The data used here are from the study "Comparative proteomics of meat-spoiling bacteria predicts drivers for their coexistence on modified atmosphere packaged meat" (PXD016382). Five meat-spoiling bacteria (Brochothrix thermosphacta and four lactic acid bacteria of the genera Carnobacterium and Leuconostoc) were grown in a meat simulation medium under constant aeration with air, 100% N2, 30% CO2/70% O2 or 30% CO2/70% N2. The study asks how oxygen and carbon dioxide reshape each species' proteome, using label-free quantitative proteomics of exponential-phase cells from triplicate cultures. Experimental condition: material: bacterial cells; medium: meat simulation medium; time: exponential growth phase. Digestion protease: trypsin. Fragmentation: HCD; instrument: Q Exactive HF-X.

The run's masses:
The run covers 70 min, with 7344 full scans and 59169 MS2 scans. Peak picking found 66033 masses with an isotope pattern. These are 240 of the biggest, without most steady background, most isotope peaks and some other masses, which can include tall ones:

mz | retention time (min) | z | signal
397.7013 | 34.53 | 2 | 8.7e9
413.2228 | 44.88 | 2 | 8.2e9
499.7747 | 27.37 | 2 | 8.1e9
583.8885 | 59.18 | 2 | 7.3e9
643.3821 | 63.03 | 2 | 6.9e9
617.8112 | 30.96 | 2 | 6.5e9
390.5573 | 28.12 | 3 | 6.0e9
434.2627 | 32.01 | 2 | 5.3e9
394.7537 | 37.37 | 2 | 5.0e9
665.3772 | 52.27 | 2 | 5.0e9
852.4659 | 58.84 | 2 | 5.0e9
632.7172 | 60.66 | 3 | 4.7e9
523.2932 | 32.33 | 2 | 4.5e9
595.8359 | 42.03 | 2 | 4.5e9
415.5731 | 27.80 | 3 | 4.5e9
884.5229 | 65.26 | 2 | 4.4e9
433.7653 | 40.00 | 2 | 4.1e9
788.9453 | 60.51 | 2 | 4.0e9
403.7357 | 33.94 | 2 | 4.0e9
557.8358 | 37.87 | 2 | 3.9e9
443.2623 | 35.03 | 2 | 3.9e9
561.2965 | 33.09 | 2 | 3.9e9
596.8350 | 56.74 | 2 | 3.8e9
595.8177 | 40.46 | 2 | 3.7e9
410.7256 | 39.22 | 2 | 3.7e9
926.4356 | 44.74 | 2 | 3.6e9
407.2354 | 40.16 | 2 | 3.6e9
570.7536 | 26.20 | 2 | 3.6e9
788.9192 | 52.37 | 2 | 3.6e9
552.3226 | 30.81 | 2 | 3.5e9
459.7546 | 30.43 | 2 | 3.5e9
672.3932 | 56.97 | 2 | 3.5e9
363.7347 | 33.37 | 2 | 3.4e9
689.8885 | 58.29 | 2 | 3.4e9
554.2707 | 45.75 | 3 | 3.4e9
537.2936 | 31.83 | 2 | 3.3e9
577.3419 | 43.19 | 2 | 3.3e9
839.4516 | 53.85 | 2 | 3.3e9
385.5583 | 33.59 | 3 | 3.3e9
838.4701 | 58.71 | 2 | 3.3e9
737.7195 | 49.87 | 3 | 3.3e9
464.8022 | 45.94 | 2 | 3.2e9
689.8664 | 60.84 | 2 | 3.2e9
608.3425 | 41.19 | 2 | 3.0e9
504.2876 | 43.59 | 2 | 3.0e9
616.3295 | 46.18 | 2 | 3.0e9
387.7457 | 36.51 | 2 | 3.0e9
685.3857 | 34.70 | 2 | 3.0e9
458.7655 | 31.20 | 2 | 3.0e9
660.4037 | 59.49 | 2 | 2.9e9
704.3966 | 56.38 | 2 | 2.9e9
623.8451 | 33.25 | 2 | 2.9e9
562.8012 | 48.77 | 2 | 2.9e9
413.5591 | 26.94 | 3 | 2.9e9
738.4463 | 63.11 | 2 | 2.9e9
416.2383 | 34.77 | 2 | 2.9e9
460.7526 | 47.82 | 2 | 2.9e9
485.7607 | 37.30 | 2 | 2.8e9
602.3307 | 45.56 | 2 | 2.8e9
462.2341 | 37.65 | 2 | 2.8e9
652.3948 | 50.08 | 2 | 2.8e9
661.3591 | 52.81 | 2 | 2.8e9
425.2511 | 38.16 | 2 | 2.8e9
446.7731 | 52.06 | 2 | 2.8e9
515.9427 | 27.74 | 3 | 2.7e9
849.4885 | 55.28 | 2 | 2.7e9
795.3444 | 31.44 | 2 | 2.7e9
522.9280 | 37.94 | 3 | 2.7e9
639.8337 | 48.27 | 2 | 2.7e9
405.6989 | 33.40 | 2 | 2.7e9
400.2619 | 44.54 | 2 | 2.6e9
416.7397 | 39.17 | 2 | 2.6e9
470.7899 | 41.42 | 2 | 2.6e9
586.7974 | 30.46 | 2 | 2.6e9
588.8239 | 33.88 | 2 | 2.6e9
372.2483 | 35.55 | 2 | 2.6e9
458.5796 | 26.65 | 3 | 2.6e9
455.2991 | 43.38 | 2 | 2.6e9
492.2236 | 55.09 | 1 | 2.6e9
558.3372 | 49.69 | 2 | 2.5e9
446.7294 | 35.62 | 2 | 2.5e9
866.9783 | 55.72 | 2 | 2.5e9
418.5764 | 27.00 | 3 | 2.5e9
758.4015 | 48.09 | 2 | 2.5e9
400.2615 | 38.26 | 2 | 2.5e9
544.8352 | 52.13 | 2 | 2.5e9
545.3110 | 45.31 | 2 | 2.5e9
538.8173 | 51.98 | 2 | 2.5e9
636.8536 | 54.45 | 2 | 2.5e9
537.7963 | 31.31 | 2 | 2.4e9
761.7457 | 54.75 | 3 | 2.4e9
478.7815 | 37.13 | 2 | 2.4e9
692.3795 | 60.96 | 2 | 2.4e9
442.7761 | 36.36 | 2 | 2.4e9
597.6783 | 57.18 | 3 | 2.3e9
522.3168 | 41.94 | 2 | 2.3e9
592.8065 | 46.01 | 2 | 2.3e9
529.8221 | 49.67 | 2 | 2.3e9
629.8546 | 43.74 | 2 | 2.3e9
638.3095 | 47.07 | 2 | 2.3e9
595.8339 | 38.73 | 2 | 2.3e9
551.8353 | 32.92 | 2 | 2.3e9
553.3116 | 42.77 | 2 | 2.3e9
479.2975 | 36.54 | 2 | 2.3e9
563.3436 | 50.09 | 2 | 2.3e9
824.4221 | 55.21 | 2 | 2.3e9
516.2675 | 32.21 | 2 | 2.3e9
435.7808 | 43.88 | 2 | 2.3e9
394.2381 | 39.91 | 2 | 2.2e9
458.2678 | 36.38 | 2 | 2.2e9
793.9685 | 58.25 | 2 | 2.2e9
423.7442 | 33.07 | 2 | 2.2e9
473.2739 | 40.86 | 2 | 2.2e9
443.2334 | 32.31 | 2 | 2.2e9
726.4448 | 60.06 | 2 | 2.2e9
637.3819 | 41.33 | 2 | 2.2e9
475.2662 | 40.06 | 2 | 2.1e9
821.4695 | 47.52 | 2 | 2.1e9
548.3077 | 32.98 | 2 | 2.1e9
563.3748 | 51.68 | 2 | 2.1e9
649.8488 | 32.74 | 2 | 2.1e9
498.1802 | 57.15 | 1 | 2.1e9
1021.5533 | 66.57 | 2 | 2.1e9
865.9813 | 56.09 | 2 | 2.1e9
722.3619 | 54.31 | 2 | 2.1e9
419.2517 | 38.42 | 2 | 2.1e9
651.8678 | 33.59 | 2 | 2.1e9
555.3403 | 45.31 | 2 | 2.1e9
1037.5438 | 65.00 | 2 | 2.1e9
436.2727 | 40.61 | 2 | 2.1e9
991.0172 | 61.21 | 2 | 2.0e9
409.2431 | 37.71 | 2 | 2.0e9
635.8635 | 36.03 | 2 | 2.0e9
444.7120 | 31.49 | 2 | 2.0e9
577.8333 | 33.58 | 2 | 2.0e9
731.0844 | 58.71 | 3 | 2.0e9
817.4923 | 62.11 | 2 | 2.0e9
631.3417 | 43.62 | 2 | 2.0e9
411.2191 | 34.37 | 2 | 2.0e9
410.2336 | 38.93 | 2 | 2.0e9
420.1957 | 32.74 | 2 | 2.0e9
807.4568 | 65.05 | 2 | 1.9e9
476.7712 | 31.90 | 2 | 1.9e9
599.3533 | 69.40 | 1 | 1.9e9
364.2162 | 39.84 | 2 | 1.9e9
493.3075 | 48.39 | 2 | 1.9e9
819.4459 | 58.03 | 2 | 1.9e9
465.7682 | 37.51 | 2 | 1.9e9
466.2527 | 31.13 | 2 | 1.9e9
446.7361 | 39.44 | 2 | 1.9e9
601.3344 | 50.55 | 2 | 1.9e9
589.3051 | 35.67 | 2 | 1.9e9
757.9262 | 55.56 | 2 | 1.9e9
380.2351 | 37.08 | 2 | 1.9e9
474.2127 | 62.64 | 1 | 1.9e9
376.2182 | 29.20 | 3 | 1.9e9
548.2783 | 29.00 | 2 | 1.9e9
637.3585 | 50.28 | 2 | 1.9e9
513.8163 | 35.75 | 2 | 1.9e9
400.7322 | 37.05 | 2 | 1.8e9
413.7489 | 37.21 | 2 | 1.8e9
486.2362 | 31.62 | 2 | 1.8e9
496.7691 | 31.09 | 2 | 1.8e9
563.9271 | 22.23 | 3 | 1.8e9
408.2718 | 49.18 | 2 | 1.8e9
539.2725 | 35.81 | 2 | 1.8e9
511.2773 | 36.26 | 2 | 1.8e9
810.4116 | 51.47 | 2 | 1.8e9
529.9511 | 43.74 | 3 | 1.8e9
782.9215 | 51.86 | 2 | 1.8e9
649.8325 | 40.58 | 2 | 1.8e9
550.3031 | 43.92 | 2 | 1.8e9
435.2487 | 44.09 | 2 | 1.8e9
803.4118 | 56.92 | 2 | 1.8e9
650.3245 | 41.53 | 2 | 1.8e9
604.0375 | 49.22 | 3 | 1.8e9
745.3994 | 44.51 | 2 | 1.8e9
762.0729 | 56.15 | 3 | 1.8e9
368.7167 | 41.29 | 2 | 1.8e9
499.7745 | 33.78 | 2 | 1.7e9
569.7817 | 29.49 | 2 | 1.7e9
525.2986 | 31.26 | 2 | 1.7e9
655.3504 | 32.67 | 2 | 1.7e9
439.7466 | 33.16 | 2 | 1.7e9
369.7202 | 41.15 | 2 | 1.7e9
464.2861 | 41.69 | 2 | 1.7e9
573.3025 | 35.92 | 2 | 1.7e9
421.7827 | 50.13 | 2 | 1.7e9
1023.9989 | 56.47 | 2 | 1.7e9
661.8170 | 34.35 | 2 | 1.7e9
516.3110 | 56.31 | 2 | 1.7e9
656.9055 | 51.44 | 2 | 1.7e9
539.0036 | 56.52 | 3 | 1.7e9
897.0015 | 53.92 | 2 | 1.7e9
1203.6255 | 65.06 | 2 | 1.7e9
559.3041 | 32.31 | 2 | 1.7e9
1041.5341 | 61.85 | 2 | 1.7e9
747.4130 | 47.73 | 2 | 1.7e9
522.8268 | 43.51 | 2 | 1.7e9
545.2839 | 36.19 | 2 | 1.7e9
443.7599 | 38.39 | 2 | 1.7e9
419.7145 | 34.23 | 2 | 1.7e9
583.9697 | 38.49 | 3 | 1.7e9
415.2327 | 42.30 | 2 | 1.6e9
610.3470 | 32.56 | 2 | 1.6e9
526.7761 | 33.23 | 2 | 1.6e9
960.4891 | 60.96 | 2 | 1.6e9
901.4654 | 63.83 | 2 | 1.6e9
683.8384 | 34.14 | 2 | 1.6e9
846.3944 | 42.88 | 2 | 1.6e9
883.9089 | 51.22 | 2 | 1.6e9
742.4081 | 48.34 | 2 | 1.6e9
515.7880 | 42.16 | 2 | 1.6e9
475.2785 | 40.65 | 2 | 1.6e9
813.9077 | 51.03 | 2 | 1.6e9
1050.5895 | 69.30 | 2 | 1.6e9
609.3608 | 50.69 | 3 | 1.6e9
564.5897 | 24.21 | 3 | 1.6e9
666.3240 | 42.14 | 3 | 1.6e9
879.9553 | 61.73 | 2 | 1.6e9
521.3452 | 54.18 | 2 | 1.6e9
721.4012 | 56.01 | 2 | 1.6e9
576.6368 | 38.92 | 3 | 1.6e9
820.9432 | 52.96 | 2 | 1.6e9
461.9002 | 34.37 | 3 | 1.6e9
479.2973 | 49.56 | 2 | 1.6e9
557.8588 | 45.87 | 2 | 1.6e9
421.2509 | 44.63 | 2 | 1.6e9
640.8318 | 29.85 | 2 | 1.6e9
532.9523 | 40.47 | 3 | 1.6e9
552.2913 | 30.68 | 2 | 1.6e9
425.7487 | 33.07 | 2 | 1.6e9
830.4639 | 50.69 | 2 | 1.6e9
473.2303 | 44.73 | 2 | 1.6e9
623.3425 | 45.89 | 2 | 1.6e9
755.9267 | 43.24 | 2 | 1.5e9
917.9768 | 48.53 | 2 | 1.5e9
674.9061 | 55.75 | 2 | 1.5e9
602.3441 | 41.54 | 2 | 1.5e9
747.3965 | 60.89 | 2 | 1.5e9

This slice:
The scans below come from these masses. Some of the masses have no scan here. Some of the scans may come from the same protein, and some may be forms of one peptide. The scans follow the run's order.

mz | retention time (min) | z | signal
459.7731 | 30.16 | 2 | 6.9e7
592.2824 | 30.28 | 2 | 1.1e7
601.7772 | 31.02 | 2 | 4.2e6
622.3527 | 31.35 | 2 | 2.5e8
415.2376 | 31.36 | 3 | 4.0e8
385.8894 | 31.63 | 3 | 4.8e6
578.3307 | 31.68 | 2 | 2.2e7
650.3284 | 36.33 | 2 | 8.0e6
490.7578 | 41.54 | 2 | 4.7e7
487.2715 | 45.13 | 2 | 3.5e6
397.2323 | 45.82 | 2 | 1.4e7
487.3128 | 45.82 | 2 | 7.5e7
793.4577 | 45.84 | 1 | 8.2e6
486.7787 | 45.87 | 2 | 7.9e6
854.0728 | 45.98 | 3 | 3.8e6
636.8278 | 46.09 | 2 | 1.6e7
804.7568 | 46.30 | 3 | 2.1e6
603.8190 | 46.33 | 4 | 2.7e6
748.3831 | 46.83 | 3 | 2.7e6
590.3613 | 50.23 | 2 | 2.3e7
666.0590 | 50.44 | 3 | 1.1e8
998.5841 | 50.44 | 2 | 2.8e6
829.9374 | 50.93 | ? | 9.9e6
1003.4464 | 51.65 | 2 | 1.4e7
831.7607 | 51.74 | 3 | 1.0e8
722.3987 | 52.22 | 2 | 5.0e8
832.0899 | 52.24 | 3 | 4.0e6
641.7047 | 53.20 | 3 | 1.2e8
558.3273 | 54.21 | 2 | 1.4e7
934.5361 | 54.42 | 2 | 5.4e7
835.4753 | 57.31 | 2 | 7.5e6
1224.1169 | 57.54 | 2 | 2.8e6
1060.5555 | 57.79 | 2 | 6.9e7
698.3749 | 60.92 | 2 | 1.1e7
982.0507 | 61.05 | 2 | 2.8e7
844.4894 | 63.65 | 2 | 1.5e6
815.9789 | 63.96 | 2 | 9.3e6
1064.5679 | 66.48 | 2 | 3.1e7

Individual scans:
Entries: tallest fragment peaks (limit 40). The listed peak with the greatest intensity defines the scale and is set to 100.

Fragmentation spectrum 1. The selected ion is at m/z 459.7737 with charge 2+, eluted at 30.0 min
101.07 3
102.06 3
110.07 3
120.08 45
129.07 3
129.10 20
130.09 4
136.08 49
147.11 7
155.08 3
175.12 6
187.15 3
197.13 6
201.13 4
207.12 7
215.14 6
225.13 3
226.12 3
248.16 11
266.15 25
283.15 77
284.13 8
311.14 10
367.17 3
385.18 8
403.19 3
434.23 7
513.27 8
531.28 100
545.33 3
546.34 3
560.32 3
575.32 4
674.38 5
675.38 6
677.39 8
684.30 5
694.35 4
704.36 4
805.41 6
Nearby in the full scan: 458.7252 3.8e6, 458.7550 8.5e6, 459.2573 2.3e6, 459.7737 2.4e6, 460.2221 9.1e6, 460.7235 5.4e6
Peptide candidates: {"IQTALSSAK": "60%"}
From: Alpha-keto-acid decarboxylase (CNY62_05050, A0A1D2L4T6), if the peptide is right
Matched peaks: 677.39 y7+ | 147.11 y1+ | 130.09 y1-NH3+ | 201.13 y2-NH3+ | 225.13 b2-NH3+

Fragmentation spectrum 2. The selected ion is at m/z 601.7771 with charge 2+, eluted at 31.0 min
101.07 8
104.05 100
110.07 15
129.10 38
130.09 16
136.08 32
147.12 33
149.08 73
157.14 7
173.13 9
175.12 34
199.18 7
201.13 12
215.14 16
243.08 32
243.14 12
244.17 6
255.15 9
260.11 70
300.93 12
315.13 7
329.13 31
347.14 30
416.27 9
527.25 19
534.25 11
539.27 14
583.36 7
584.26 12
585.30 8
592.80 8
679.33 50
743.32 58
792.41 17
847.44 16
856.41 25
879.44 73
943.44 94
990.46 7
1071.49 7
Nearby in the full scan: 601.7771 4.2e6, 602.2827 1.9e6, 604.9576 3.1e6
Peptide candidates: {"MQSIGM(ox)NSYR": "99%"}
From: Glycoside hydrolase family 1 protein (CNY62_08035, A0A1D2KCZ2)
Matched peaks: 104.05 immonium M | 943.44 y8+ | 879.44 y8-CH4SO+ | 260.11 b2+ | 743.32 y6+ | 679.33 y6-CH4SO+ | 175.12 y1+ | 136.08 immonium Y | 243.08 b2-NH3+ | 329.13 b3-H2O+ | 347.14 b3+ | 856.41 y7+ | 527.25 y9-H2O++ | 792.41 y7-CH4SO+ | 539.27 y4+ | 201.13 int. SI | 173.13 int. SI-CO | 101.07 immonium Q

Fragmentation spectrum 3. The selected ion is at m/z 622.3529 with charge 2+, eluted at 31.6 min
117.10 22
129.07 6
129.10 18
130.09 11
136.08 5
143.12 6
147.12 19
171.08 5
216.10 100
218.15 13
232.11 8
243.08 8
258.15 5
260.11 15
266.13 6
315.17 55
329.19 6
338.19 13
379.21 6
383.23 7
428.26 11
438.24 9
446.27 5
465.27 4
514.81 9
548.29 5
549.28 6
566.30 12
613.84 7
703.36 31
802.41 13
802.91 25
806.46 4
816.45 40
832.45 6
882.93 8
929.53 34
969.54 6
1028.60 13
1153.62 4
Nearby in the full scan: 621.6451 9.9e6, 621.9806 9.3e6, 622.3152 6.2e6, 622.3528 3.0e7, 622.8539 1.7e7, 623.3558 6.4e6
Peptide candidates: {"TNVILHQYQK": "99%"}
From: Large ribosomal subunit protein bL25 (ctc, A0A1D2L6R4)
Matched peaks: 216.10 b2+ | 315.17 b3+ | 816.45 y6+ | 929.53 y7+ | 703.36 y5+ | 147.12 y1+ | 129.10 y1-H2O+ | 1028.60 y8+ | 566.30 y4+ | 428.26 b4+ | 130.09 y1-NH3+ | 514.81 y8++ | 438.24 y3+ | 613.84 p-NH3++ | 549.28 y4-NH3+ | 266.13 int. HQ | 379.21 int. LHQ | 969.54 b8+ | 136.08 immonium Y | 258.15 y2-NH3+ | 548.29 y4-H2O+ | 806.46 b7+ | 465.27 y7++

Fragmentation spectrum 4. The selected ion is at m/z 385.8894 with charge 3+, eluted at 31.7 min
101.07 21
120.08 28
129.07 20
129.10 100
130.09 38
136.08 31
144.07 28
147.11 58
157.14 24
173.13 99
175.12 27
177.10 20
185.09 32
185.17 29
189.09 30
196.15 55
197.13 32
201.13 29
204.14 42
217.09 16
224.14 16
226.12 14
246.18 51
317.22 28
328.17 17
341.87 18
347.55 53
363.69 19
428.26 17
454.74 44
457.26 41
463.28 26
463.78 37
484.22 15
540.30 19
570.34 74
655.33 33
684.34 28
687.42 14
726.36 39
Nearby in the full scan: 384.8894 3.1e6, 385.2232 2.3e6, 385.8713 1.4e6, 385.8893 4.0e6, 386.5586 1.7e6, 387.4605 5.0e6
Peptide candidates: {"DPQKLEQLGK": "90%"}
From: Gfo/Idh/MocA family oxidoreductase (CNY62_00460, A0A1D2KSX1)
Matched peaks: 147.11 y1+ | 204.14 y2+ | 130.09 y1-NH3+ | 463.78 y8-NH3++ | 185.09 a2+ | 317.22 y3+ | 463.28 y8-H2O++ | 428.26 y4-NH3+ | 226.12 b4-H2O++ | 687.42 y6+

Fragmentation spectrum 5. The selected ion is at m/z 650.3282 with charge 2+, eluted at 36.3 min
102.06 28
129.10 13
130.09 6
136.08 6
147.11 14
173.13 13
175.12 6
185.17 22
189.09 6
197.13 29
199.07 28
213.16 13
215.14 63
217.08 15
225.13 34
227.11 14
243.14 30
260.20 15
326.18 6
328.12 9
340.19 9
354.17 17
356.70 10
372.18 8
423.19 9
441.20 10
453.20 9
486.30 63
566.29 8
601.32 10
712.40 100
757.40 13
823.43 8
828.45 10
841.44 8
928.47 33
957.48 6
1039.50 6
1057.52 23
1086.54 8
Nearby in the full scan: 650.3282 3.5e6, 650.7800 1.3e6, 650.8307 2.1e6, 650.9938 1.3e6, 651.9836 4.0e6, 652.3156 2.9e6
Peptide candidates: {"ELESEPEPEIK": "99%"}
From: Na+/H+ antiporter (nhaK, A0A1D2LCE9)
Matched peaks: 712.40 y6+ | 215.14 a2+ | 486.30 y4+ | 225.13 b2-H2O+ | 928.47 y8+ | 243.14 b2+ | 199.07 int. ES-H2O | 102.06 a1+ | 1057.52 y9+ | 354.17 b3-H2O+ | 217.08 int. ES | 260.20 y2+ | 227.11 int. EP | 147.11 y1+ | 129.10 y1-H2O+ | 356.70 y6++ | 441.20 b4-H2O+ | 340.19 int. PEI | 453.20 int. EPEP | 372.18 b3+ | 841.44 y7+ | 566.29 int. PEPEI | 823.43 y7-H2O+ | 1039.50 y9-H2O+ | 189.09 int. ES-CO | 130.09 y1-NH3+

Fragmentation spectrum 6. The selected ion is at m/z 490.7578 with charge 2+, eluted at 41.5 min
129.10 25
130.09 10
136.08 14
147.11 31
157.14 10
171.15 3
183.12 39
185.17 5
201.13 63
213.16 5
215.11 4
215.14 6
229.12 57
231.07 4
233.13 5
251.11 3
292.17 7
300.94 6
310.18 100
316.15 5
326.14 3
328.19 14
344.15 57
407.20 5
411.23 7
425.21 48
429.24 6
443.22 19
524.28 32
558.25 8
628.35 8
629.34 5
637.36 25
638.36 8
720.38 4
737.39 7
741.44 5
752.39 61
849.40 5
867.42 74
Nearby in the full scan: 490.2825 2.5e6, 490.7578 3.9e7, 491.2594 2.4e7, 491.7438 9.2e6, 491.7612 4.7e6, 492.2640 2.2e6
Peptide candidates: {"LDDLVDYK": "99%"}
From: Gfo/Idh/MocA family oxidoreductase (CNY62_00460, A0A1D2KSX1)
Matched peaks: 310.18 y2+ | 867.42 y7+ | 201.13 a2+ | 752.39 y6+ | 229.12 b2+ | 344.15 b3+ | 425.21 y3+ | 524.28 y4+ | 147.11 y1+ | 637.36 y5+ | 129.10 y1-H2O+ | 443.22 int. DDLV | 136.08 immonium Y | 328.19 int. DLV | 130.09 y1-NH3+ | 292.17 y2-H2O+ | 407.20 y3-H2O+ | 213.16 int. LV | 185.17 int. LV-CO | 316.15 a3+ | 215.11 int. VD | 231.07 int. DD | 326.14 b3-H2O+

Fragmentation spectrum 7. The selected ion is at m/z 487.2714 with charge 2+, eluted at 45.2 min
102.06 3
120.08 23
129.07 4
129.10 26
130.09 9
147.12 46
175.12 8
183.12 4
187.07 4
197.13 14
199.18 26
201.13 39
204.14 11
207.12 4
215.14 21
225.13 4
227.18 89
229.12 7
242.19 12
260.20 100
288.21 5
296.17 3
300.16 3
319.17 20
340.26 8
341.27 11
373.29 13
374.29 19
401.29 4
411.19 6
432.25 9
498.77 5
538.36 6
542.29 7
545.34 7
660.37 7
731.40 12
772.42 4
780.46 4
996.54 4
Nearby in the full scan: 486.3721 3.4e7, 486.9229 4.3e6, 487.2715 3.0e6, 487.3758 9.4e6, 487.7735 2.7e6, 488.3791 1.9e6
Peptide candidates: {"EIADLLN(deam)GK": "99%"}
From: Glycoside hydrolase family 1 protein (CNY62_08035, A0A1D2KCZ2)
Matched peaks: 147.12 y1+ | 129.10 y1-H2O+ | 215.14 a2+ | 319.17 y3+ | 731.40 y7+ | 204.14 y2+ | 130.09 y1-NH3+ | 432.25 y4+ | 542.29 b5+ | 545.34 y5+ | 660.37 y6+ | 411.19 b4-H2O+ | 225.13 b2-H2O+ | 300.16 int. IAD | 102.06 a1+ | 296.17 b3-H2O+

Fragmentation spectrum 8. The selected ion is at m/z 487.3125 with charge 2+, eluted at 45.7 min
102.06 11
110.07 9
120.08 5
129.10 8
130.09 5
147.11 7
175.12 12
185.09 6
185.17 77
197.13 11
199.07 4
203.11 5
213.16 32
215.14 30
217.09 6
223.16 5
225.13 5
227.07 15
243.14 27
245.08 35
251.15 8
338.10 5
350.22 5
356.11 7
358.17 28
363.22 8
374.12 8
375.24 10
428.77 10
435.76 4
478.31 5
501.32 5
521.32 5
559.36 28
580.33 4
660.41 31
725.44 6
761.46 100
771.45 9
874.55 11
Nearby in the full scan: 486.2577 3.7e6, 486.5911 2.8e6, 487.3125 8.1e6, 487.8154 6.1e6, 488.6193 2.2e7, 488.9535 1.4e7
Peptide candidates: {"VLTTALSLR": "99%"}
From: Alpha-keto-acid decarboxylase (CNY62_05050, A0A1D2L4T6)
Matched peaks: 761.46 y7+ | 185.17 a2+ | 213.16 b2+ | 660.41 y6+ | 215.14 int. LT | 559.36 y5+ | 175.12 y1+ | 197.13 int. LT-H2O | 874.55 y8+ | 428.77 y8-H2O++ | 375.24 y3+ | 185.09 int. TT-H2O | 478.31 p-H2O++ | 203.11 int. TT

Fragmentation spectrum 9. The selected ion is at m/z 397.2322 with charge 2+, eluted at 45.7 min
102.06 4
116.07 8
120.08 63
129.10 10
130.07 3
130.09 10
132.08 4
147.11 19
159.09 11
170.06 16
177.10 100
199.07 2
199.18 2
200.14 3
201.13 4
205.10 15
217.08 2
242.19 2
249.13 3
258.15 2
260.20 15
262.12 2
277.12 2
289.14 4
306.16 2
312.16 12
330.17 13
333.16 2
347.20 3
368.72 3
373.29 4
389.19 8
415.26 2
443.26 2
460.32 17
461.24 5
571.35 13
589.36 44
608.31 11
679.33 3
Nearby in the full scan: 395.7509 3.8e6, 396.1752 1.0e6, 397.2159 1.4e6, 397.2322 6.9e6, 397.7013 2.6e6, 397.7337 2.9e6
Peptide candidates: {"GFESLIK": "98%"}
From: Gfo/Idh/MocA family oxidoreductase (CNY62_00460, A0A1D2KSX1)
Matched peaks: 177.10 a2+ | 120.08 immonium F | 589.36 y5+ | 147.11 y1+ | 460.32 y4+ | 205.10 b2+ | 260.20 y2+ | 330.17 int. ESL | 571.35 y5-H2O+ | 312.16 int. ESL-H2O | 129.10 y1-H2O+ | 130.09 y1-NH3+ | 102.06 immonium E | 201.13 int. SL | 373.29 y3+ | 249.13 int. FE-CO | 368.72 y6++ | 199.07 int. ES-H2O | 217.08 int. ES | 242.19 y2-H2O+ | 443.26 int. ESLI | 277.12 int. FE

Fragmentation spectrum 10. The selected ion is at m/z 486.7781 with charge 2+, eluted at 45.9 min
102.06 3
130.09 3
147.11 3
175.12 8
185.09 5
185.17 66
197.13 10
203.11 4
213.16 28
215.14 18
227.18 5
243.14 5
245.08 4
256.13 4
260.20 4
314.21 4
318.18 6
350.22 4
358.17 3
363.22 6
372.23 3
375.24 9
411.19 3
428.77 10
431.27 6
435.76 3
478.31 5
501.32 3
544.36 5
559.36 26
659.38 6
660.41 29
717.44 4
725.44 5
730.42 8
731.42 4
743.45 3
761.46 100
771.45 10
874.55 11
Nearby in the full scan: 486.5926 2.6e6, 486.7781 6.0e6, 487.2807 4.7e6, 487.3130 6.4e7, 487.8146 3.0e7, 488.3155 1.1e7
Compared with scan 7, this peptide measures about 0.99 Da lighter. Recurring here: that scan's y1+. Shifted by that mass: that scan's y3+ to 318.18, y4+ to 431.27, y5+ to 544.36, y6+ to 659.38, y7+ to 730.42.
Peptide candidates: {"EIADLLNGK": "90%"}
From: Glycoside hydrolase family 1 protein (CNY62_08035, A0A1D2KCZ2)
Matched peaks: 215.14 a2+ | 730.42 y7+ | 318.18 y3+ | 659.38 y6+ | 431.27 y4+ | 544.36 y5+ | 243.14 b2+ | 411.19 b4-H2O+ | 130.09 y1-NH3+ | 147.11 y1+ | 102.06 a1+

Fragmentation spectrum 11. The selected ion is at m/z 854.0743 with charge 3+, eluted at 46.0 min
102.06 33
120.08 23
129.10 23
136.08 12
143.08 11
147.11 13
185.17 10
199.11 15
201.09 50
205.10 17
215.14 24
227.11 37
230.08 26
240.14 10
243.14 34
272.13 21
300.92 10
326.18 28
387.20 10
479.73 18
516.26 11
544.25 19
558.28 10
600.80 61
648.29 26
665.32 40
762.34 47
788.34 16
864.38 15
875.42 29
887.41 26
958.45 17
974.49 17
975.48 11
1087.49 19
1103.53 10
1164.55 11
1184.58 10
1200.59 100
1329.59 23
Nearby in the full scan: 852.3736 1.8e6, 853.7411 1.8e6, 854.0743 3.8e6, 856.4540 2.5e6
Peptide candidates: {"LEEATDEVAEAAEPEVINGGEEKE at M+2": "99%"}
From: Large ribosomal subunit protein bL25 (ctc, A0A1D2L6R4)
Matched peaks: 1200.59 y11+ | 600.80 y11++ | 201.09 int. EA | 762.34 y7+ | 665.32 y12++ | 227.11 int. EP | 243.14 b2+ | 102.06 immonium E | 875.42 y8+ | 326.18 int. PEV | 648.29 y6+ | 887.41 b8+ | 215.14 a2+ | 272.13 int. AEA | 1087.49 b10+ | 958.45 b9+ | 974.49 y9+ | 788.34 b7+ | 199.11 int. EP-CO | 143.08 int. AA | 1103.53 y10+

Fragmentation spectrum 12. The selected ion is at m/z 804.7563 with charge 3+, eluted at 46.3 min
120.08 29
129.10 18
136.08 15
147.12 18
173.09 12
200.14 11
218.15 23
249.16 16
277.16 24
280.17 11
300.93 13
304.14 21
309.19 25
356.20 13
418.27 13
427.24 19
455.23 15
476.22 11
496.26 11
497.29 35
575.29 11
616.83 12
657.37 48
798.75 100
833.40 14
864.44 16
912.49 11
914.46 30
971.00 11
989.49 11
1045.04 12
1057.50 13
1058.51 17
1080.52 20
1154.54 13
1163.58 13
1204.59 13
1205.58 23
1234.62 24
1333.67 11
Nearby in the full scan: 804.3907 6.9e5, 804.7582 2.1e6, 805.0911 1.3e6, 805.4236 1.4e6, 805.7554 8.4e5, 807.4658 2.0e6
Peptide candidates: {"QPVFITGHEIQSYHLEDTVAK": "90%"}
From: Alpha-keto-acid decarboxylase (CNY62_05050, A0A1D2L4T6)
Matched peaks: 798.75 p-H2O+++ | 914.46 y16++ | 120.08 immonium F | 218.15 y2+ | 129.10 y1-H2O+ | 147.12 y1+ | 455.23 b4-NH3+ | 136.08 immonium Y | 418.27 y4+ | 616.83 b11-H2O++ | 912.49 y8+ | 971.00 y17++ | 989.49 b17-NH3++ | 200.14 y2-H2O+ | 496.26 b9-H2O++

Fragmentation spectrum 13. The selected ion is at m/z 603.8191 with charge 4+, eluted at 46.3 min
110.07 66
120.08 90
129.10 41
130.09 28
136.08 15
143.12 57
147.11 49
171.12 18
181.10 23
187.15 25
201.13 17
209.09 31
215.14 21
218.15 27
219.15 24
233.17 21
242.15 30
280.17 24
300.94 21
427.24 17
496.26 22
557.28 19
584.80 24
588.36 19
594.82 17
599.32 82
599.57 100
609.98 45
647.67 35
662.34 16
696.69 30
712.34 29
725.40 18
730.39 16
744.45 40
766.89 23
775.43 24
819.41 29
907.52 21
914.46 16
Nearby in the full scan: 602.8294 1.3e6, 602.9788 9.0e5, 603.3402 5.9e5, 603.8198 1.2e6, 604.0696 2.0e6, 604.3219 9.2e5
Same neutral mass as scan 12, at another charge and at about the same time. Shared peaks include that scan's y1+, y2+ and y16++.
Peptide candidates: {"QPVFITGHEIQSYHLEDTVAK": "90%"}
From: Alpha-keto-acid decarboxylase (CNY62_05050, A0A1D2L4T6)
Matched peaks: 599.57 p-NH3++++ | 120.08 immonium F | 599.32 p-H2O++++ | 110.07 immonium H | 143.12 int. VA-CO | 147.11 y1+ | 609.98 y16+++ | 129.10 y1-H2O+ | 647.67 y17+++ | 209.09 b2-NH3+ | 696.69 y18+++ | 242.15 int. IQ | 819.41 b14++ | 130.09 y1-NH3+ | 218.15 y2+ | 187.15 int. IT-CO | 775.43 y7+ | 766.89 y13++ | 496.26 b9-H2O++ | 215.14 int. IT | 557.28 y14+++ | 171.12 int. VA | 725.40 b7-H2O+ | 201.13 y2-NH3+ | 662.34 y6+ | 914.46 y16++ | 136.08 immonium Y

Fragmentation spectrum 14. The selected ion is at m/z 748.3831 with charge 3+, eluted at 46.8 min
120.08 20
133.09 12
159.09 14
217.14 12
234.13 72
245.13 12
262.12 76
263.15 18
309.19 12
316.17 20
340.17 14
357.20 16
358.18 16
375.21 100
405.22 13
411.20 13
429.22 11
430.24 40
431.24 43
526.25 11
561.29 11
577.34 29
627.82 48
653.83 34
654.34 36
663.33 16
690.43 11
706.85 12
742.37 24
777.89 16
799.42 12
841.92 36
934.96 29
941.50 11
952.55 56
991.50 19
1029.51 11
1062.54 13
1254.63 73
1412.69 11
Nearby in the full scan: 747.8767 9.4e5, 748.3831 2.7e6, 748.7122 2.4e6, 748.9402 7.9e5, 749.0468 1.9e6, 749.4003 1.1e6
Peptide candidates: {"NFLWGAAASAPQTEGHSLSNGK": "90%"}
From: Glycoside hydrolase family 1 protein (CNY62_08035, A0A1D2KCZ2)
Matched peaks: 375.21 b3+ | 262.12 b2+ | 1254.63 y12+ | 234.13 a2+ | 627.82 y12++ | 841.92 y18++ | 654.34 y13-H2O++ | 934.96 y19++ | 742.37 y15++ | 120.08 immonium F | 991.50 y20++ | 663.33 y13++ | 358.18 b3-NH3+ | 777.89 y16++ | 357.20 b3-H2O+ | 159.09 immonium W | 405.22 y4+ | 799.42 y8+ | 706.85 y14++ | 1412.69 y14+ | 1029.51 y10+ | 561.29 b4+

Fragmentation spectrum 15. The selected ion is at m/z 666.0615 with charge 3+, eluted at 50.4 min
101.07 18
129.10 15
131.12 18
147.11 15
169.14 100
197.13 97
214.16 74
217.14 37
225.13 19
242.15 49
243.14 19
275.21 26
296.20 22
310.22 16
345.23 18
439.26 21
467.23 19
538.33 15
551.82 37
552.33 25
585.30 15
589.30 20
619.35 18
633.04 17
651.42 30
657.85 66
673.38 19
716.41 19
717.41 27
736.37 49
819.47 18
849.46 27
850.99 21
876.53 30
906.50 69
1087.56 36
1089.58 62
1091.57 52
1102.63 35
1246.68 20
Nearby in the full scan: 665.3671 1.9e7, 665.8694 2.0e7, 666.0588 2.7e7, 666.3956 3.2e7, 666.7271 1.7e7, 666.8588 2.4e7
Peptide candidates: {"VPVIEIVGSPVSTVQTDKK": "99%"}
From: Alpha-keto-acid decarboxylase (CNY62_05050, A0A1D2L4T6)
Matched peaks: 169.14 a2+ | 197.13 b2+ | 906.50 y8+ | 551.82 y10++ | 1102.63 y10+ | 651.42 b6+ | 876.53 b9-H2O+ | 275.21 y2+ | 296.20 b3+ | 439.26 int. PVIE | 850.99 y16++ | 1246.68 y12+ | 243.14 int. IE | 673.38 y13++ | 225.13 int. IE-H2O | 819.47 y7+ | 619.35 y5+ | 101.07 immonium Q | 633.04 y18+++ | 310.22 int. PVI | 538.33 b5+ | 147.11 y1+ | 129.10 y1-H2O+

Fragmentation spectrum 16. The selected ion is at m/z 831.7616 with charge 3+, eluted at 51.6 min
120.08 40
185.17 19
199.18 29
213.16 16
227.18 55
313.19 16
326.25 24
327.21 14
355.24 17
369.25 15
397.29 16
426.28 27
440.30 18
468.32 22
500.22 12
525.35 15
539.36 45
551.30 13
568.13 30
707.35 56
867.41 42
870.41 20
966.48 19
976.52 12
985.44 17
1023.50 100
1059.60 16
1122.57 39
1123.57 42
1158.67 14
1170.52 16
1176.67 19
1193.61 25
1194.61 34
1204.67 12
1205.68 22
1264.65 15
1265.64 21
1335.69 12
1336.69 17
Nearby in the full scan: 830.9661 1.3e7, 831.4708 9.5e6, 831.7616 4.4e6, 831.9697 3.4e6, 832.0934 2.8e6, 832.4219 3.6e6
Peptide candidates: {"IIAIHPETTTVFGQDYPSNDFK": "90%"}
From: Alpha-keto-acid decarboxylase (CNY62_05050, A0A1D2L4T6)
Matched peaks: 707.35 y6+ | 227.18 b2+ | 120.08 immonium F | 199.18 a2+ | 870.41 y7+ | 1176.67 b11+ | 985.44 y8+ | 1059.60 b10-H2O+ | 1170.52 y10+ | 1158.67 b11-H2O+
Another precursor seems to contribute: LLVAAAVGVSNDTFQR [z=2] - 326.25 b3+ | 397.29 b4+ | 468.32 b5+ | 539.36 b6+ | 551.30 y4+ | 867.41 y7+ | 966.48 y8+ | 1023.50 y9+ | 1122.57 y10+ | 1193.61 y11+ | 1264.65 y12+ | 1335.69 y13+

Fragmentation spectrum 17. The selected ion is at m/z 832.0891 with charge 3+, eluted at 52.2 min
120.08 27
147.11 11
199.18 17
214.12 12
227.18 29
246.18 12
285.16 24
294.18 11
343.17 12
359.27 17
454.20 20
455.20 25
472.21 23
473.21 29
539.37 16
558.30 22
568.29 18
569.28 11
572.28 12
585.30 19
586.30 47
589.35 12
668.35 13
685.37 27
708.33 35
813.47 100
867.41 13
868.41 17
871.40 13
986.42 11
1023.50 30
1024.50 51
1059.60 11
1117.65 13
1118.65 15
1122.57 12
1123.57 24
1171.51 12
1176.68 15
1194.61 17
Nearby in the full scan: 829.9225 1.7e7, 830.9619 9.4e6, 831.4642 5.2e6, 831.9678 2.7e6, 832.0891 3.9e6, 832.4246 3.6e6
Relative to scan 16, this peptide measures about 0.98 Da heavier. Recurring here: scan 16's b2+ and b11+. Shifted by that mass: that scan's y6+ to 708.33, y7+ to 871.40, y8+ to 986.42, y10+ to 1171.51.
Peptide candidates: {"IIAIHPETTTVFGQDYPSN(deam)DFK": "80%"}
From: Alpha-keto-acid decarboxylase (CNY62_05050, A0A1D2L4T6), if the peptide is right
Matched peaks: 708.33 y6+ | 227.18 b2+ | 120.08 immonium F | 199.18 a2+ | 1176.68 b11+ | 871.40 y7+ | 1171.51 y10+ | 1059.60 b10-H2O+ | 294.18 y2+ | 147.11 y1+ | 986.42 y8+

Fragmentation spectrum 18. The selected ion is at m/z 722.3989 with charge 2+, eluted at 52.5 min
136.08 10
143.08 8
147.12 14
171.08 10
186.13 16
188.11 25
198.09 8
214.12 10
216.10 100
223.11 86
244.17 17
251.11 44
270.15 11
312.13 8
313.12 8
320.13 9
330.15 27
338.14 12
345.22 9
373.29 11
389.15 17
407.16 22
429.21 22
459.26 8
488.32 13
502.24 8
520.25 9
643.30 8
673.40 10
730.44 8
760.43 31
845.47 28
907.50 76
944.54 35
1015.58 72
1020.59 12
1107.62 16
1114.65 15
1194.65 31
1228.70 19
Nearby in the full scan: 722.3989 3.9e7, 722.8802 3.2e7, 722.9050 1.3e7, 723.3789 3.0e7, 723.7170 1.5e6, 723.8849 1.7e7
Peptide candidates: {"NTNVAVDEIDLIK": "99%"}
From: Large ribosomal subunit protein bL25 (ctc, A0A1D2L6R4)
Matched peaks: 216.10 b2+ | 1015.58 y9+ | 944.54 y8+ | 845.47 y7+ | 330.15 b3+ | 188.11 a2+ | 429.21 b4+ | 1228.70 y11+ | 186.13 int. NV-CO | 1114.65 y10+ | 147.12 y1+ | 488.32 y4+ | 373.29 y3+ | 214.12 int. NV | 312.13 b3-H2O+ | 730.44 y6+ | 313.12 b3-NH3+ | 198.09 b2-H2O+
Another precursor seems to contribute: SYSSIFSTLNTPK [z=2] - 244.17 y2+ | 251.11 b2+ | 338.14 b3+ | 345.22 y3+ | 459.26 y4+ | 673.40 y6+ | 760.43 y7+ | 907.50 y8+ | 1020.59 y9+ | 1107.62 y10+ | 1194.65 y11+

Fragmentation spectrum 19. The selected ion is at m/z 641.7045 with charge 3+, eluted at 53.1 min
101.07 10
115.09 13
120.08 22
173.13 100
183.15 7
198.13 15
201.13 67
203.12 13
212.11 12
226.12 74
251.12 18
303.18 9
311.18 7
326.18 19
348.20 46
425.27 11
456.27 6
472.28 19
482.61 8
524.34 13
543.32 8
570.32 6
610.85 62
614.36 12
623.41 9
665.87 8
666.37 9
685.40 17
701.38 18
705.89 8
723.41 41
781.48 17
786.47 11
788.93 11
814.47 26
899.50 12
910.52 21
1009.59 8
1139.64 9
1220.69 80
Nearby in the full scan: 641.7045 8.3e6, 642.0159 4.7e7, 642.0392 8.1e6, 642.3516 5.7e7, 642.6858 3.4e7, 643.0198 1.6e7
Peptide candidates: {"RPGYINLPIDVAAAPVEK": "99%"}
From: Alpha-keto-acid decarboxylase (CNY62_05050, A0A1D2L4T6)
Matched peaks: 1220.69 b11-H2O+ | 610.85 b11-H2O++ | 814.47 b7+ | 326.18 int. PID | 472.28 y4+ | 701.38 b6+ | 685.40 y7+ | 899.50 y9+ | 614.36 y6+ | 786.47 a7+ | 1139.64 b10+ | 543.32 y5+ | 311.18 int. AAAP | 570.32 b10++ | 456.27 b8++

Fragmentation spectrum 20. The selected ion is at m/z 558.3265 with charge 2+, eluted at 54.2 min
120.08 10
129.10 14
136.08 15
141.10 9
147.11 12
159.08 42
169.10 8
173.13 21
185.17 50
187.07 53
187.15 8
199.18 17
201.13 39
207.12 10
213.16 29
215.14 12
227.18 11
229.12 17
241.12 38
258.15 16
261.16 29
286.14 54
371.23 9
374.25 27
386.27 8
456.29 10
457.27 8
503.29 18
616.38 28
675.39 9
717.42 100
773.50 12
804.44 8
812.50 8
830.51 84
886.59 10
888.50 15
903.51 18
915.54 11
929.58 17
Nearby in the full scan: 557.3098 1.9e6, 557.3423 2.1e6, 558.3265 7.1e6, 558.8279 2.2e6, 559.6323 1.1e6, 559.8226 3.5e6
Peptide candidates: {"N(deam)AVLTLELGGK": "95%"}
From: Large ribosomal subunit protein bL25 (ctc, A0A1D2L6R4)
Matched peaks: 717.42 y7+ | 830.51 y8+ | 286.14 b3+ | 187.07 b2+ | 185.17 int. VL-CO | 159.08 a2+ | 261.16 y3+ | 213.16 int. VL | 616.38 y6+ | 374.25 y4+ | 503.29 y5+ | 929.58 y9+ | 258.15 a3+ | 129.10 y1-H2O+ | 215.14 int. LT | 147.11 y1+ | 456.29 y9-H2O++ | 187.15 int. LT-CO | 812.50 y8-H2O+ | 457.27 int. LTLE

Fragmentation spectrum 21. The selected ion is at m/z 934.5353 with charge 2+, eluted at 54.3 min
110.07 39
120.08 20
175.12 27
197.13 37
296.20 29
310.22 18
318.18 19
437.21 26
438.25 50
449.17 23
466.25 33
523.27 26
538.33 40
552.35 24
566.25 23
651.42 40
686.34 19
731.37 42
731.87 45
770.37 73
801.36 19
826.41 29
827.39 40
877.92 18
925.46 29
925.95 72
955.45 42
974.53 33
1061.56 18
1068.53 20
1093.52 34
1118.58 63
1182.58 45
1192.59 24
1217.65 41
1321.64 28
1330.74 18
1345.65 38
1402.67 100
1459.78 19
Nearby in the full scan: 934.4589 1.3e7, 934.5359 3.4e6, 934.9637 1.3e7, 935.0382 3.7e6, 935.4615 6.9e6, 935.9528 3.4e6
Compared with scan 15, this peptide measures about 128.11 Da lighter. The peaks in common include that scan's b2+, b3+, b5+ and b6+. Moved by the same mass: scan 15's y10+ to 974.53 (y9+ here), y12+ to 1118.58 (y11+ here).
Peptide candidates: {"VPVIEIVGSPVSTVQTDK": "90%"}
From: Alpha-keto-acid decarboxylase (CNY62_05050, A0A1D2L4T6)
Matched peaks: 1118.58 y11+ | 1217.65 y12+ | 538.33 b5+ | 651.42 b6+ | 197.13 b2+ | 974.53 y9+ | 296.20 b3+ | 552.35 int. PVIEI | 1459.78 y14+ | 1330.74 y13+ | 310.22 int. PVI | 1061.56 y10+

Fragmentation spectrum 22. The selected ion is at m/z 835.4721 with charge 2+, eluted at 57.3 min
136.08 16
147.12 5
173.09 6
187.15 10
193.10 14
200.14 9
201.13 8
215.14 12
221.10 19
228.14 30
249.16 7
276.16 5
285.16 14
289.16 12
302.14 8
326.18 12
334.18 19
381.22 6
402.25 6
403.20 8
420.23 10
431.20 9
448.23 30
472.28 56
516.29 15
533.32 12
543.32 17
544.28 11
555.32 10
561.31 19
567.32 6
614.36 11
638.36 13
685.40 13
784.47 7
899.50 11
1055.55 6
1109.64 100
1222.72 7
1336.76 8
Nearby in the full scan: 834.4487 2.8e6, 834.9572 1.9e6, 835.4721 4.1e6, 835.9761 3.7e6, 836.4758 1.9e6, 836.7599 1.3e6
Compared with scan 19, this peptide measures about 253.16 Da lighter. Shared peaks include scan 19's y4+, y5+, y6+, y7+ and y9+. Moved by the same mass: scan 19's b6+ to 448.23 (b4+ here), b7+ to 561.31 (b5+ here).
Peptide candidates: {"GYINLPIDVAAAPVEK": "99%"}
From: Alpha-keto-acid decarboxylase (CNY62_05050, A0A1D2L4T6)
Matched peaks: 1109.64 y11+ | 472.28 y4+ | 448.23 b4+ | 228.14 int. IN | 221.10 b2+ | 561.31 b5+ | 334.18 b3+ | 543.32 y5+ | 136.08 immonium Y | 193.10 a2+ | 685.40 y7+ | 326.18 int. PID | 533.32 a5+ | 614.36 y6+ | 544.28 b5-NH3+ | 899.50 y9+ | 555.32 y11++ | 420.23 a4+ | 431.20 b4-NH3+ | 200.14 int. IN-CO | 1336.76 y13+ | 784.47 y8+ | 1222.72 y12+ | 567.32 int. PIDVAA | 147.12 y1+ | 276.16 y2+

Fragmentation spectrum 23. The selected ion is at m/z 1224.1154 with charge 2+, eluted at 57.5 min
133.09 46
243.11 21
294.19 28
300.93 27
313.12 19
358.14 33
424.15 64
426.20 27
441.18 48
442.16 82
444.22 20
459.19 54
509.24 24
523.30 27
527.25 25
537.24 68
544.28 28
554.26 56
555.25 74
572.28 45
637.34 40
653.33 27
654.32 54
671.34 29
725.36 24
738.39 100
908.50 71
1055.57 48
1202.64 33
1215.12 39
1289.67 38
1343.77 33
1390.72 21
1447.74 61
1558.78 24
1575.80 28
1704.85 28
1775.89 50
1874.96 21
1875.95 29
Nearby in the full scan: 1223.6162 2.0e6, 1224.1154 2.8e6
Peptide candidates: {"QNDTIVAEQGTSFFGITNTQFK at M+1": "99%"}
From: Alpha-keto-acid decarboxylase (CNY62_05050, A0A1D2L4T6)
Matched peaks: 738.39 y6+ | 442.16 b4-NH3+ | 555.25 b5-NH3+ | 908.50 y8+ | 1447.74 y13+ | 554.26 b5-H2O+ | 654.32 b6-NH3+ | 459.19 b4+ | 1775.89 y16+ | 441.18 b4-H2O+ | 1055.57 y9+ | 572.28 b5+ | 637.34 y5+ | 1289.67 y11+ | 1202.64 y10+ | 358.14 b3+ | 671.34 b6+ | 1875.95 y17+ iso1 | 294.19 y2+ | 1704.85 y15+ | 544.28 a5+ | 1575.80 y14+ | 653.33 b6-H2O+ | 523.30 y4+ | 725.36 b7-NH3+ | 1558.78 y14-NH3+ | 1874.96 y17+ | 1390.72 y12+ | 243.11 b2+ | 444.22 int. NDTI

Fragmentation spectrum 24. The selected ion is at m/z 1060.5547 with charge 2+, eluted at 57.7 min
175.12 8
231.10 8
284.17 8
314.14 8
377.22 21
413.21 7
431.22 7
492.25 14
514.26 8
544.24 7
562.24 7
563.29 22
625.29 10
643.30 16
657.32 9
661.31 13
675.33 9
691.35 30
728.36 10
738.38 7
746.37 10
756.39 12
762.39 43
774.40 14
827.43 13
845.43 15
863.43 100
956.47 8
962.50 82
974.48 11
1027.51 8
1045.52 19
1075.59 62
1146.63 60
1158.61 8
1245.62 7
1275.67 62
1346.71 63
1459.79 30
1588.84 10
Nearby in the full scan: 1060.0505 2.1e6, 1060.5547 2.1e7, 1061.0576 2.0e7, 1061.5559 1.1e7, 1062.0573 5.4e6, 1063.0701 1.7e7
Peptide candidates: {"VTTETELAEALVTAQADTTR": "99%"}
From: Alpha-keto-acid decarboxylase (CNY62_05050, A0A1D2L4T6)
Matched peaks: 863.43 y8+ | 962.50 y9+ | 1346.71 y13+ | 1075.59 y10+ | 1275.67 y12+ | 1146.63 y11+ | 762.39 y7+ | 1459.79 y14+ | 691.35 y6+ | 563.29 y5+ | 377.22 y3+ | 1045.52 b10+ | 643.30 b6-H2O+ | 845.43 b8+ | 774.40 b7+ | 492.25 y4+ | 827.43 b8-H2O+ | 661.31 b6+ | 756.39 b7-H2O+ | 974.48 b9+ | 1588.84 y15+ | 284.17 b3-H2O+ | 1027.51 b10-H2O+ | 1158.61 b11+ | 231.10 int. TE | 956.47 b9-H2O+ | 514.26 b5-H2O+ | 175.12 y1+ | 413.21 b4-H2O+ | 431.22 b4+

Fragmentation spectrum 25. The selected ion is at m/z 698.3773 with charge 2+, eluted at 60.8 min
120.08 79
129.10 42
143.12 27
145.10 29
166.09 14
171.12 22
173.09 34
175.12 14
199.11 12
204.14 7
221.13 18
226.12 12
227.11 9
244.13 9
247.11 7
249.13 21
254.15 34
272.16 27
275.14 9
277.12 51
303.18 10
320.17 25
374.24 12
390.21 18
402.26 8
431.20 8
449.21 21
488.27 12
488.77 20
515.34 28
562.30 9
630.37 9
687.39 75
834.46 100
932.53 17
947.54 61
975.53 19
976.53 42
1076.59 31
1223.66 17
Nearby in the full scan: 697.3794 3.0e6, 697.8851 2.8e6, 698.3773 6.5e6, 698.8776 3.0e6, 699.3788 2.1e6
Peptide candidates: {"TAFELFGDLVQR": "99%"}
From: Glycoside hydrolase family 1 protein (CNY62_08035, A0A1D2KCZ2)
Matched peaks: 834.46 y7+ | 120.08 immonium F | 687.39 y6+ | 947.54 y8+ | 277.12 int. FE | 173.09 b2+ | 1076.59 y9+ | 145.10 a2+ | 515.34 y4+ | 320.17 b3+ | 249.13 int. FE-CO | 449.21 b4+ | 390.21 int. FEL | 1223.66 y10+ | 175.12 y1+ | 303.18 y2+ | 562.30 b5+ | 630.37 y5+ | 402.26 y3+ | 431.20 b4-H2O+

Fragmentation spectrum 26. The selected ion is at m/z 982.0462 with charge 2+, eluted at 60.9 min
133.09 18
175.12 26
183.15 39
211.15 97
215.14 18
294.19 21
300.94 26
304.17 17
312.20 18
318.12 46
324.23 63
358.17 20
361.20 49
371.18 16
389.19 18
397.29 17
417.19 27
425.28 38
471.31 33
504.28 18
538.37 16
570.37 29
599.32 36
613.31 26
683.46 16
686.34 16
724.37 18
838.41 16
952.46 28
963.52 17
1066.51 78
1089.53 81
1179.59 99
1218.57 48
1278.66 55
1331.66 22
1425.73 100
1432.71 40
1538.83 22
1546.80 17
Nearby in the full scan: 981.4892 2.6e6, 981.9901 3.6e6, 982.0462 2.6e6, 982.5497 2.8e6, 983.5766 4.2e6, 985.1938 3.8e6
Peptide candidates: {"LTPLIFVINNNGYTVER": "99%"}
From: Alpha-keto-acid decarboxylase (CNY62_05050, A0A1D2L4T6)
Matched peaks: 1425.73 y12+ | 1179.59 y10+ | 211.15 int. PL | 1066.51 y9+ | 324.23 int. PLI | 1278.66 y11+ | 183.15 int. PL-CO | 425.28 b4+ | 570.37 int. PLIFV | 952.46 y8+ | 175.12 y1+ | 1538.83 y13+ | 294.19 b3-H2O+ | 215.14 b2+ | 312.20 b3+ | 504.28 y4+ | 724.37 y6+ | 397.29 a4+ | 304.17 y2+ | 538.37 b5+ | 683.46 int. PLIFVI | 838.41 y7+

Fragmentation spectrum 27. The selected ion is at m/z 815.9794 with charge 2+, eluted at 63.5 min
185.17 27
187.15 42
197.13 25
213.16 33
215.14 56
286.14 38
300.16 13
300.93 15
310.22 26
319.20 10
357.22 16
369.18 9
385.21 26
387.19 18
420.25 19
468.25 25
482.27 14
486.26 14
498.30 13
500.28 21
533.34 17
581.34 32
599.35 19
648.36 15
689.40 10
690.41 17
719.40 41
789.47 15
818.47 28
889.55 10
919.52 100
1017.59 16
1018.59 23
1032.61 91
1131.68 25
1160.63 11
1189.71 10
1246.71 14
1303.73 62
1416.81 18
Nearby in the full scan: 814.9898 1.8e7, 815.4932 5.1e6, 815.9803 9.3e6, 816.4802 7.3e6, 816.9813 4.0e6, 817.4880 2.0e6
Peptide candidates: {"LTIGDVITVADLTTAK": "99%"}
From: Large ribosomal subunit protein bL25 (ctc, A0A1D2L6R4)
Matched peaks: 919.52 y9+ | 1032.61 y10+ | 1303.73 y13+ | 215.14 b2+ | 187.15 a2+ | 719.40 y7+ | 286.14 int. IGD | 213.16 int. VI | 581.34 b6-H2O+ | 818.47 y8+ | 185.17 int. VI-CO | 310.22 b3-H2O+ | 1131.68 y11+ | 197.13 b2-H2O+ | 500.28 b5+ | 599.35 b6+ | 420.25 y4+ | 1416.81 y14+ | 387.19 int. TIGD | 533.34 y5+ | 648.36 y6+ | 1246.71 y12+ | 482.27 b5-H2O+ | 300.16 int. ADL | 319.20 y3+

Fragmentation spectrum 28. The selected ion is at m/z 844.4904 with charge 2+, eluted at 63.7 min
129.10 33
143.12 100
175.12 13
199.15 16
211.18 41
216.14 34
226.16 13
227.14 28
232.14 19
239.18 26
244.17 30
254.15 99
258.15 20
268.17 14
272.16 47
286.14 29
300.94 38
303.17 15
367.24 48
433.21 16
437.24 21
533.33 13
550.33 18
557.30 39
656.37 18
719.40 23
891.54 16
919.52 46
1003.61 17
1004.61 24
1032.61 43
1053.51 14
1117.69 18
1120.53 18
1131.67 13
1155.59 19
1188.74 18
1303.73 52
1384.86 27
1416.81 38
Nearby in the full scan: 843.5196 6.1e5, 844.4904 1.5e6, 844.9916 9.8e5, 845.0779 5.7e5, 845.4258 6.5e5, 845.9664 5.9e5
Peptide candidates: {"(cam)-LTIGDVITVADLTTAK": "35%"}
From: Large ribosomal subunit protein bL25 (ctc, A0A1D2L6R4), if the peptide is right
Matched peaks: 143.12 a1+ | 254.15 b2-H2O+ | 1303.73 y13+ | 367.24 b3-H2O+ | 272.16 b2+ | 919.52 y9+ | 1032.61 y10+ | 557.30 b5+ | 1416.81 y14+ | 129.10 y1-H2O+ | 244.17 a2+ | 286.14 int. IGD | 719.40 y7+ | 656.37 b6+ | 1131.67 y11+ | 533.33 y5+

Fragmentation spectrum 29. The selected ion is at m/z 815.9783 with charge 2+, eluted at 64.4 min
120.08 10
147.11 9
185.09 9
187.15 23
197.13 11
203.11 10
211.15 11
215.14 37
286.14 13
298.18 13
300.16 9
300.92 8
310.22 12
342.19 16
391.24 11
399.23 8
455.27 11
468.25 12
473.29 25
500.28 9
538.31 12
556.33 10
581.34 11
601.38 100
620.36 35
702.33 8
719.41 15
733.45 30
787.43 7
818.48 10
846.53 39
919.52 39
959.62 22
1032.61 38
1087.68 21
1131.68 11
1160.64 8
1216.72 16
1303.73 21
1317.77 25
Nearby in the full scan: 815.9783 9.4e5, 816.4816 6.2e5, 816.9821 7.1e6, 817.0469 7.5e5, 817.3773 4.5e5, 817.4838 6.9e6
The same precursor as scan 27. The peaks in common include scan 27's b2+, b5+, y7+, y8+, y9+, y10+, y11+ and y13+.
Peptide candidates: {"LTIGDVITVADLTTAK": "99%"}
From: Large ribosomal subunit protein bL25 (ctc, A0A1D2L6R4)
Matched peaks: 919.52 y9+ | 1032.61 y10+ | 215.14 b2+ | 187.15 a2+ | 1303.73 y13+ | 719.41 y7+ | 286.14 int. IGD | 310.22 b3-H2O+ | 1131.68 y11+ | 197.13 b2-H2O+ | 581.34 b6-H2O+ | 818.48 y8+ | 500.28 b5+ | 300.16 int. ADL | 147.11 y1+ | 399.23 int. VADL

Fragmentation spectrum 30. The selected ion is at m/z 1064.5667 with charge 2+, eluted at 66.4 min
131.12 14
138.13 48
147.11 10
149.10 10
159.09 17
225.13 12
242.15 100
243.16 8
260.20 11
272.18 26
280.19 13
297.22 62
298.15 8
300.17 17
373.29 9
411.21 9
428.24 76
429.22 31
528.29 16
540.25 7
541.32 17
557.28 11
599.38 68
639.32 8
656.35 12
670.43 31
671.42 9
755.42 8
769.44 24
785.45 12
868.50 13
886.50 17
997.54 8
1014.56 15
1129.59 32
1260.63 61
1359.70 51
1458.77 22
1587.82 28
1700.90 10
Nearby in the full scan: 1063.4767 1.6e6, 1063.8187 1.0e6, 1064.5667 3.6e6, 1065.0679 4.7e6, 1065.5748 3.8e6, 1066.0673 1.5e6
Peptide candidates: {"LQWIEVVMDQTDAPELLK": "99%"}
From: Alpha-keto-acid decarboxylase (CNY62_05050, A0A1D2L4T6)
Matched peaks: 242.15 b2+ | 428.24 b3+ | 599.38 y5+ | 1260.63 y11+ | 1359.70 y12+ | 1129.59 y10+ | 1587.82 y14+ | 272.18 int. WI-CO | 769.44 b6+ | 1458.77 y13+ | 541.32 b4+ | 159.09 immonium W | 886.50 y8+ | 300.17 int. WI | 528.29 int. WIEV | 1014.56 y9+ | 868.50 b7+ | 225.13 b2-NH3+ | 785.45 y7+ | 557.28 int. QWIE | 260.20 y2+ | 147.11 y1+ | 1700.90 y15+ | 373.29 y3+ | 411.21 b3-NH3+ | 298.15 int. APE | 997.54 y9-NH3+

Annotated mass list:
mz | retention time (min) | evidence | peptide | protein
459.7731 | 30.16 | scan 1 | IQTALSSAK (uncertain) | Alpha-keto-acid decarboxylase (A0A1D2L4T6), if the peptide is right
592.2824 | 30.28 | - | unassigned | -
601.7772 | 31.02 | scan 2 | MQSIGM(ox)NSYR | Glycoside hydrolase family 1 protein (A0A1D2KCZ2)
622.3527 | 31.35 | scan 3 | TNVILHQYQK | ctc
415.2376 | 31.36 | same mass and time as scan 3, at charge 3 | TNVILHQYQK | ctc
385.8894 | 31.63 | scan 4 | DPQKLEQLGK | Gfo/Idh/MocA family oxidoreductase (A0A1D2KSX1)
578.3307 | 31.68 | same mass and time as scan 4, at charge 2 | DPQKLEQLGK | Gfo/Idh/MocA family oxidoreductase (A0A1D2KSX1)
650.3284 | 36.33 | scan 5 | ELESEPEPEIK | nhaK
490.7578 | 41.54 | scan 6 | LDDLVDYK | Gfo/Idh/MocA family oxidoreductase (A0A1D2KSX1)
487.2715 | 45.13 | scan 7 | EIADLLN(deam)GK | Glycoside hydrolase family 1 protein (A0A1D2KCZ2)
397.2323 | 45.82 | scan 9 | GFESLIK | Gfo/Idh/MocA family oxidoreductase (A0A1D2KSX1)
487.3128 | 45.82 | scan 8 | VLTTALSLR | Alpha-keto-acid decarboxylase (A0A1D2L4T6)
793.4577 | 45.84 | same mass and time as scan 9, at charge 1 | GFESLIK | Gfo/Idh/MocA family oxidoreductase (A0A1D2KSX1)
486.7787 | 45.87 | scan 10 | EIADLLNGK | Glycoside hydrolase family 1 protein (A0A1D2KCZ2)
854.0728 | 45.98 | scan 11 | LEEATDEVAEAAEPEVINGGEEKE at M+2 | ctc
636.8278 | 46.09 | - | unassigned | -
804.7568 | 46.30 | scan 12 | QPVFITGHEIQSYHLEDTVAK | Alpha-keto-acid decarboxylase (A0A1D2L4T6)
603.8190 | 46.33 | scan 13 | QPVFITGHEIQSYHLEDTVAK | Alpha-keto-acid decarboxylase (A0A1D2L4T6)
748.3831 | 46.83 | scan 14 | NFLWGAAASAPQTEGHSLSNGK | Glycoside hydrolase family 1 protein (A0A1D2KCZ2)
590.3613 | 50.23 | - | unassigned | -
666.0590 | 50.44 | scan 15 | VPVIEIVGSPVSTVQTDKK | Alpha-keto-acid decarboxylase (A0A1D2L4T6)
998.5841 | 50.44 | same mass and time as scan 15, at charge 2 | VPVIEIVGSPVSTVQTDKK | Alpha-keto-acid decarboxylase (A0A1D2L4T6)
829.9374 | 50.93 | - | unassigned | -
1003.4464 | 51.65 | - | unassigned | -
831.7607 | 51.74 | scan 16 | IIAIHPETTTVFGQDYPSNDFK | Alpha-keto-acid decarboxylase (A0A1D2L4T6)
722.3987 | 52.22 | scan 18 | NTNVAVDEIDLIK | ctc
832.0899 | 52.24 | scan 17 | IIAIHPETTTVFGQDYPSN(deam)DFK (uncertain) | Alpha-keto-acid decarboxylase (A0A1D2L4T6), if the peptide is right
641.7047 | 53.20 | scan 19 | RPGYINLPIDVAAAPVEK | Alpha-keto-acid decarboxylase (A0A1D2L4T6)
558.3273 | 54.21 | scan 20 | N(deam)AVLTLELGGK | ctc
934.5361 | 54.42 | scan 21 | VPVIEIVGSPVSTVQTDK | Alpha-keto-acid decarboxylase (A0A1D2L4T6)
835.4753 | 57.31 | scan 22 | GYINLPIDVAAAPVEK | Alpha-keto-acid decarboxylase (A0A1D2L4T6)
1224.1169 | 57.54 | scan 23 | QNDTIVAEQGTSFFGITNTQFK at M+1 | Alpha-keto-acid decarboxylase (A0A1D2L4T6)
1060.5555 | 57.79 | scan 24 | VTTETELAEALVTAQADTTR | Alpha-keto-acid decarboxylase (A0A1D2L4T6)
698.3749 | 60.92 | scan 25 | TAFELFGDLVQR | Glycoside hydrolase family 1 protein (A0A1D2KCZ2)
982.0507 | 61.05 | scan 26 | LTPLIFVINNNGYTVER | Alpha-keto-acid decarboxylase (A0A1D2L4T6)
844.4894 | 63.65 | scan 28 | (cam)-LTIGDVITVADLTTAK (only a guess) | ctc, if the peptide is right
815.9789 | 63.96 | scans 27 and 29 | LTIGDVITVADLTTAK | ctc
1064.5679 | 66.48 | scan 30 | LQWIEVVMDQTDAPELLK | Alpha-keto-acid decarboxylase (A0A1D2L4T6)

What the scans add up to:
- Scans 2, 7, 10, 14 and 25: 4 peptides of Glycoside hydrolase family 1 protein (CNY62_08035, A0A1D2KCZ2). These scans cover residues 7-28, 67-76, 147-158 and 238-246 of its 459 residues.
- Scans 3, 11, 18, 20, 27 and 29: 5 peptides of Large ribosomal subunit protein bL25 (ctc, A0A1D2L6R4). These scans cover residues 38-50, 58-68, 70-79, 146-161 and 182-205 of its 205 residues. Scan 28 may belong here too.
- Scans 4, 6 and 9: 3 peptides of Gfo/Idh/MocA family oxidoreductase (CNY62_00460, A0A1D2KSX1). These scans cover residues 36-45, 232-239 and 262-268 of its 303 residues.
- Scans 8, 12, 13, 15, 16, 19, 21, 22, 23, 24, 26 and 30: 11 peptides of Alpha-keto-acid decarboxylase (CNY62_05050, A0A1D2L4T6). These scans cover residues 91-109, 149-175, 205-225, 298-319, 369-390, 447-463 and 499-536 of its 548 residues. Scans 1 and 17 may belong here too.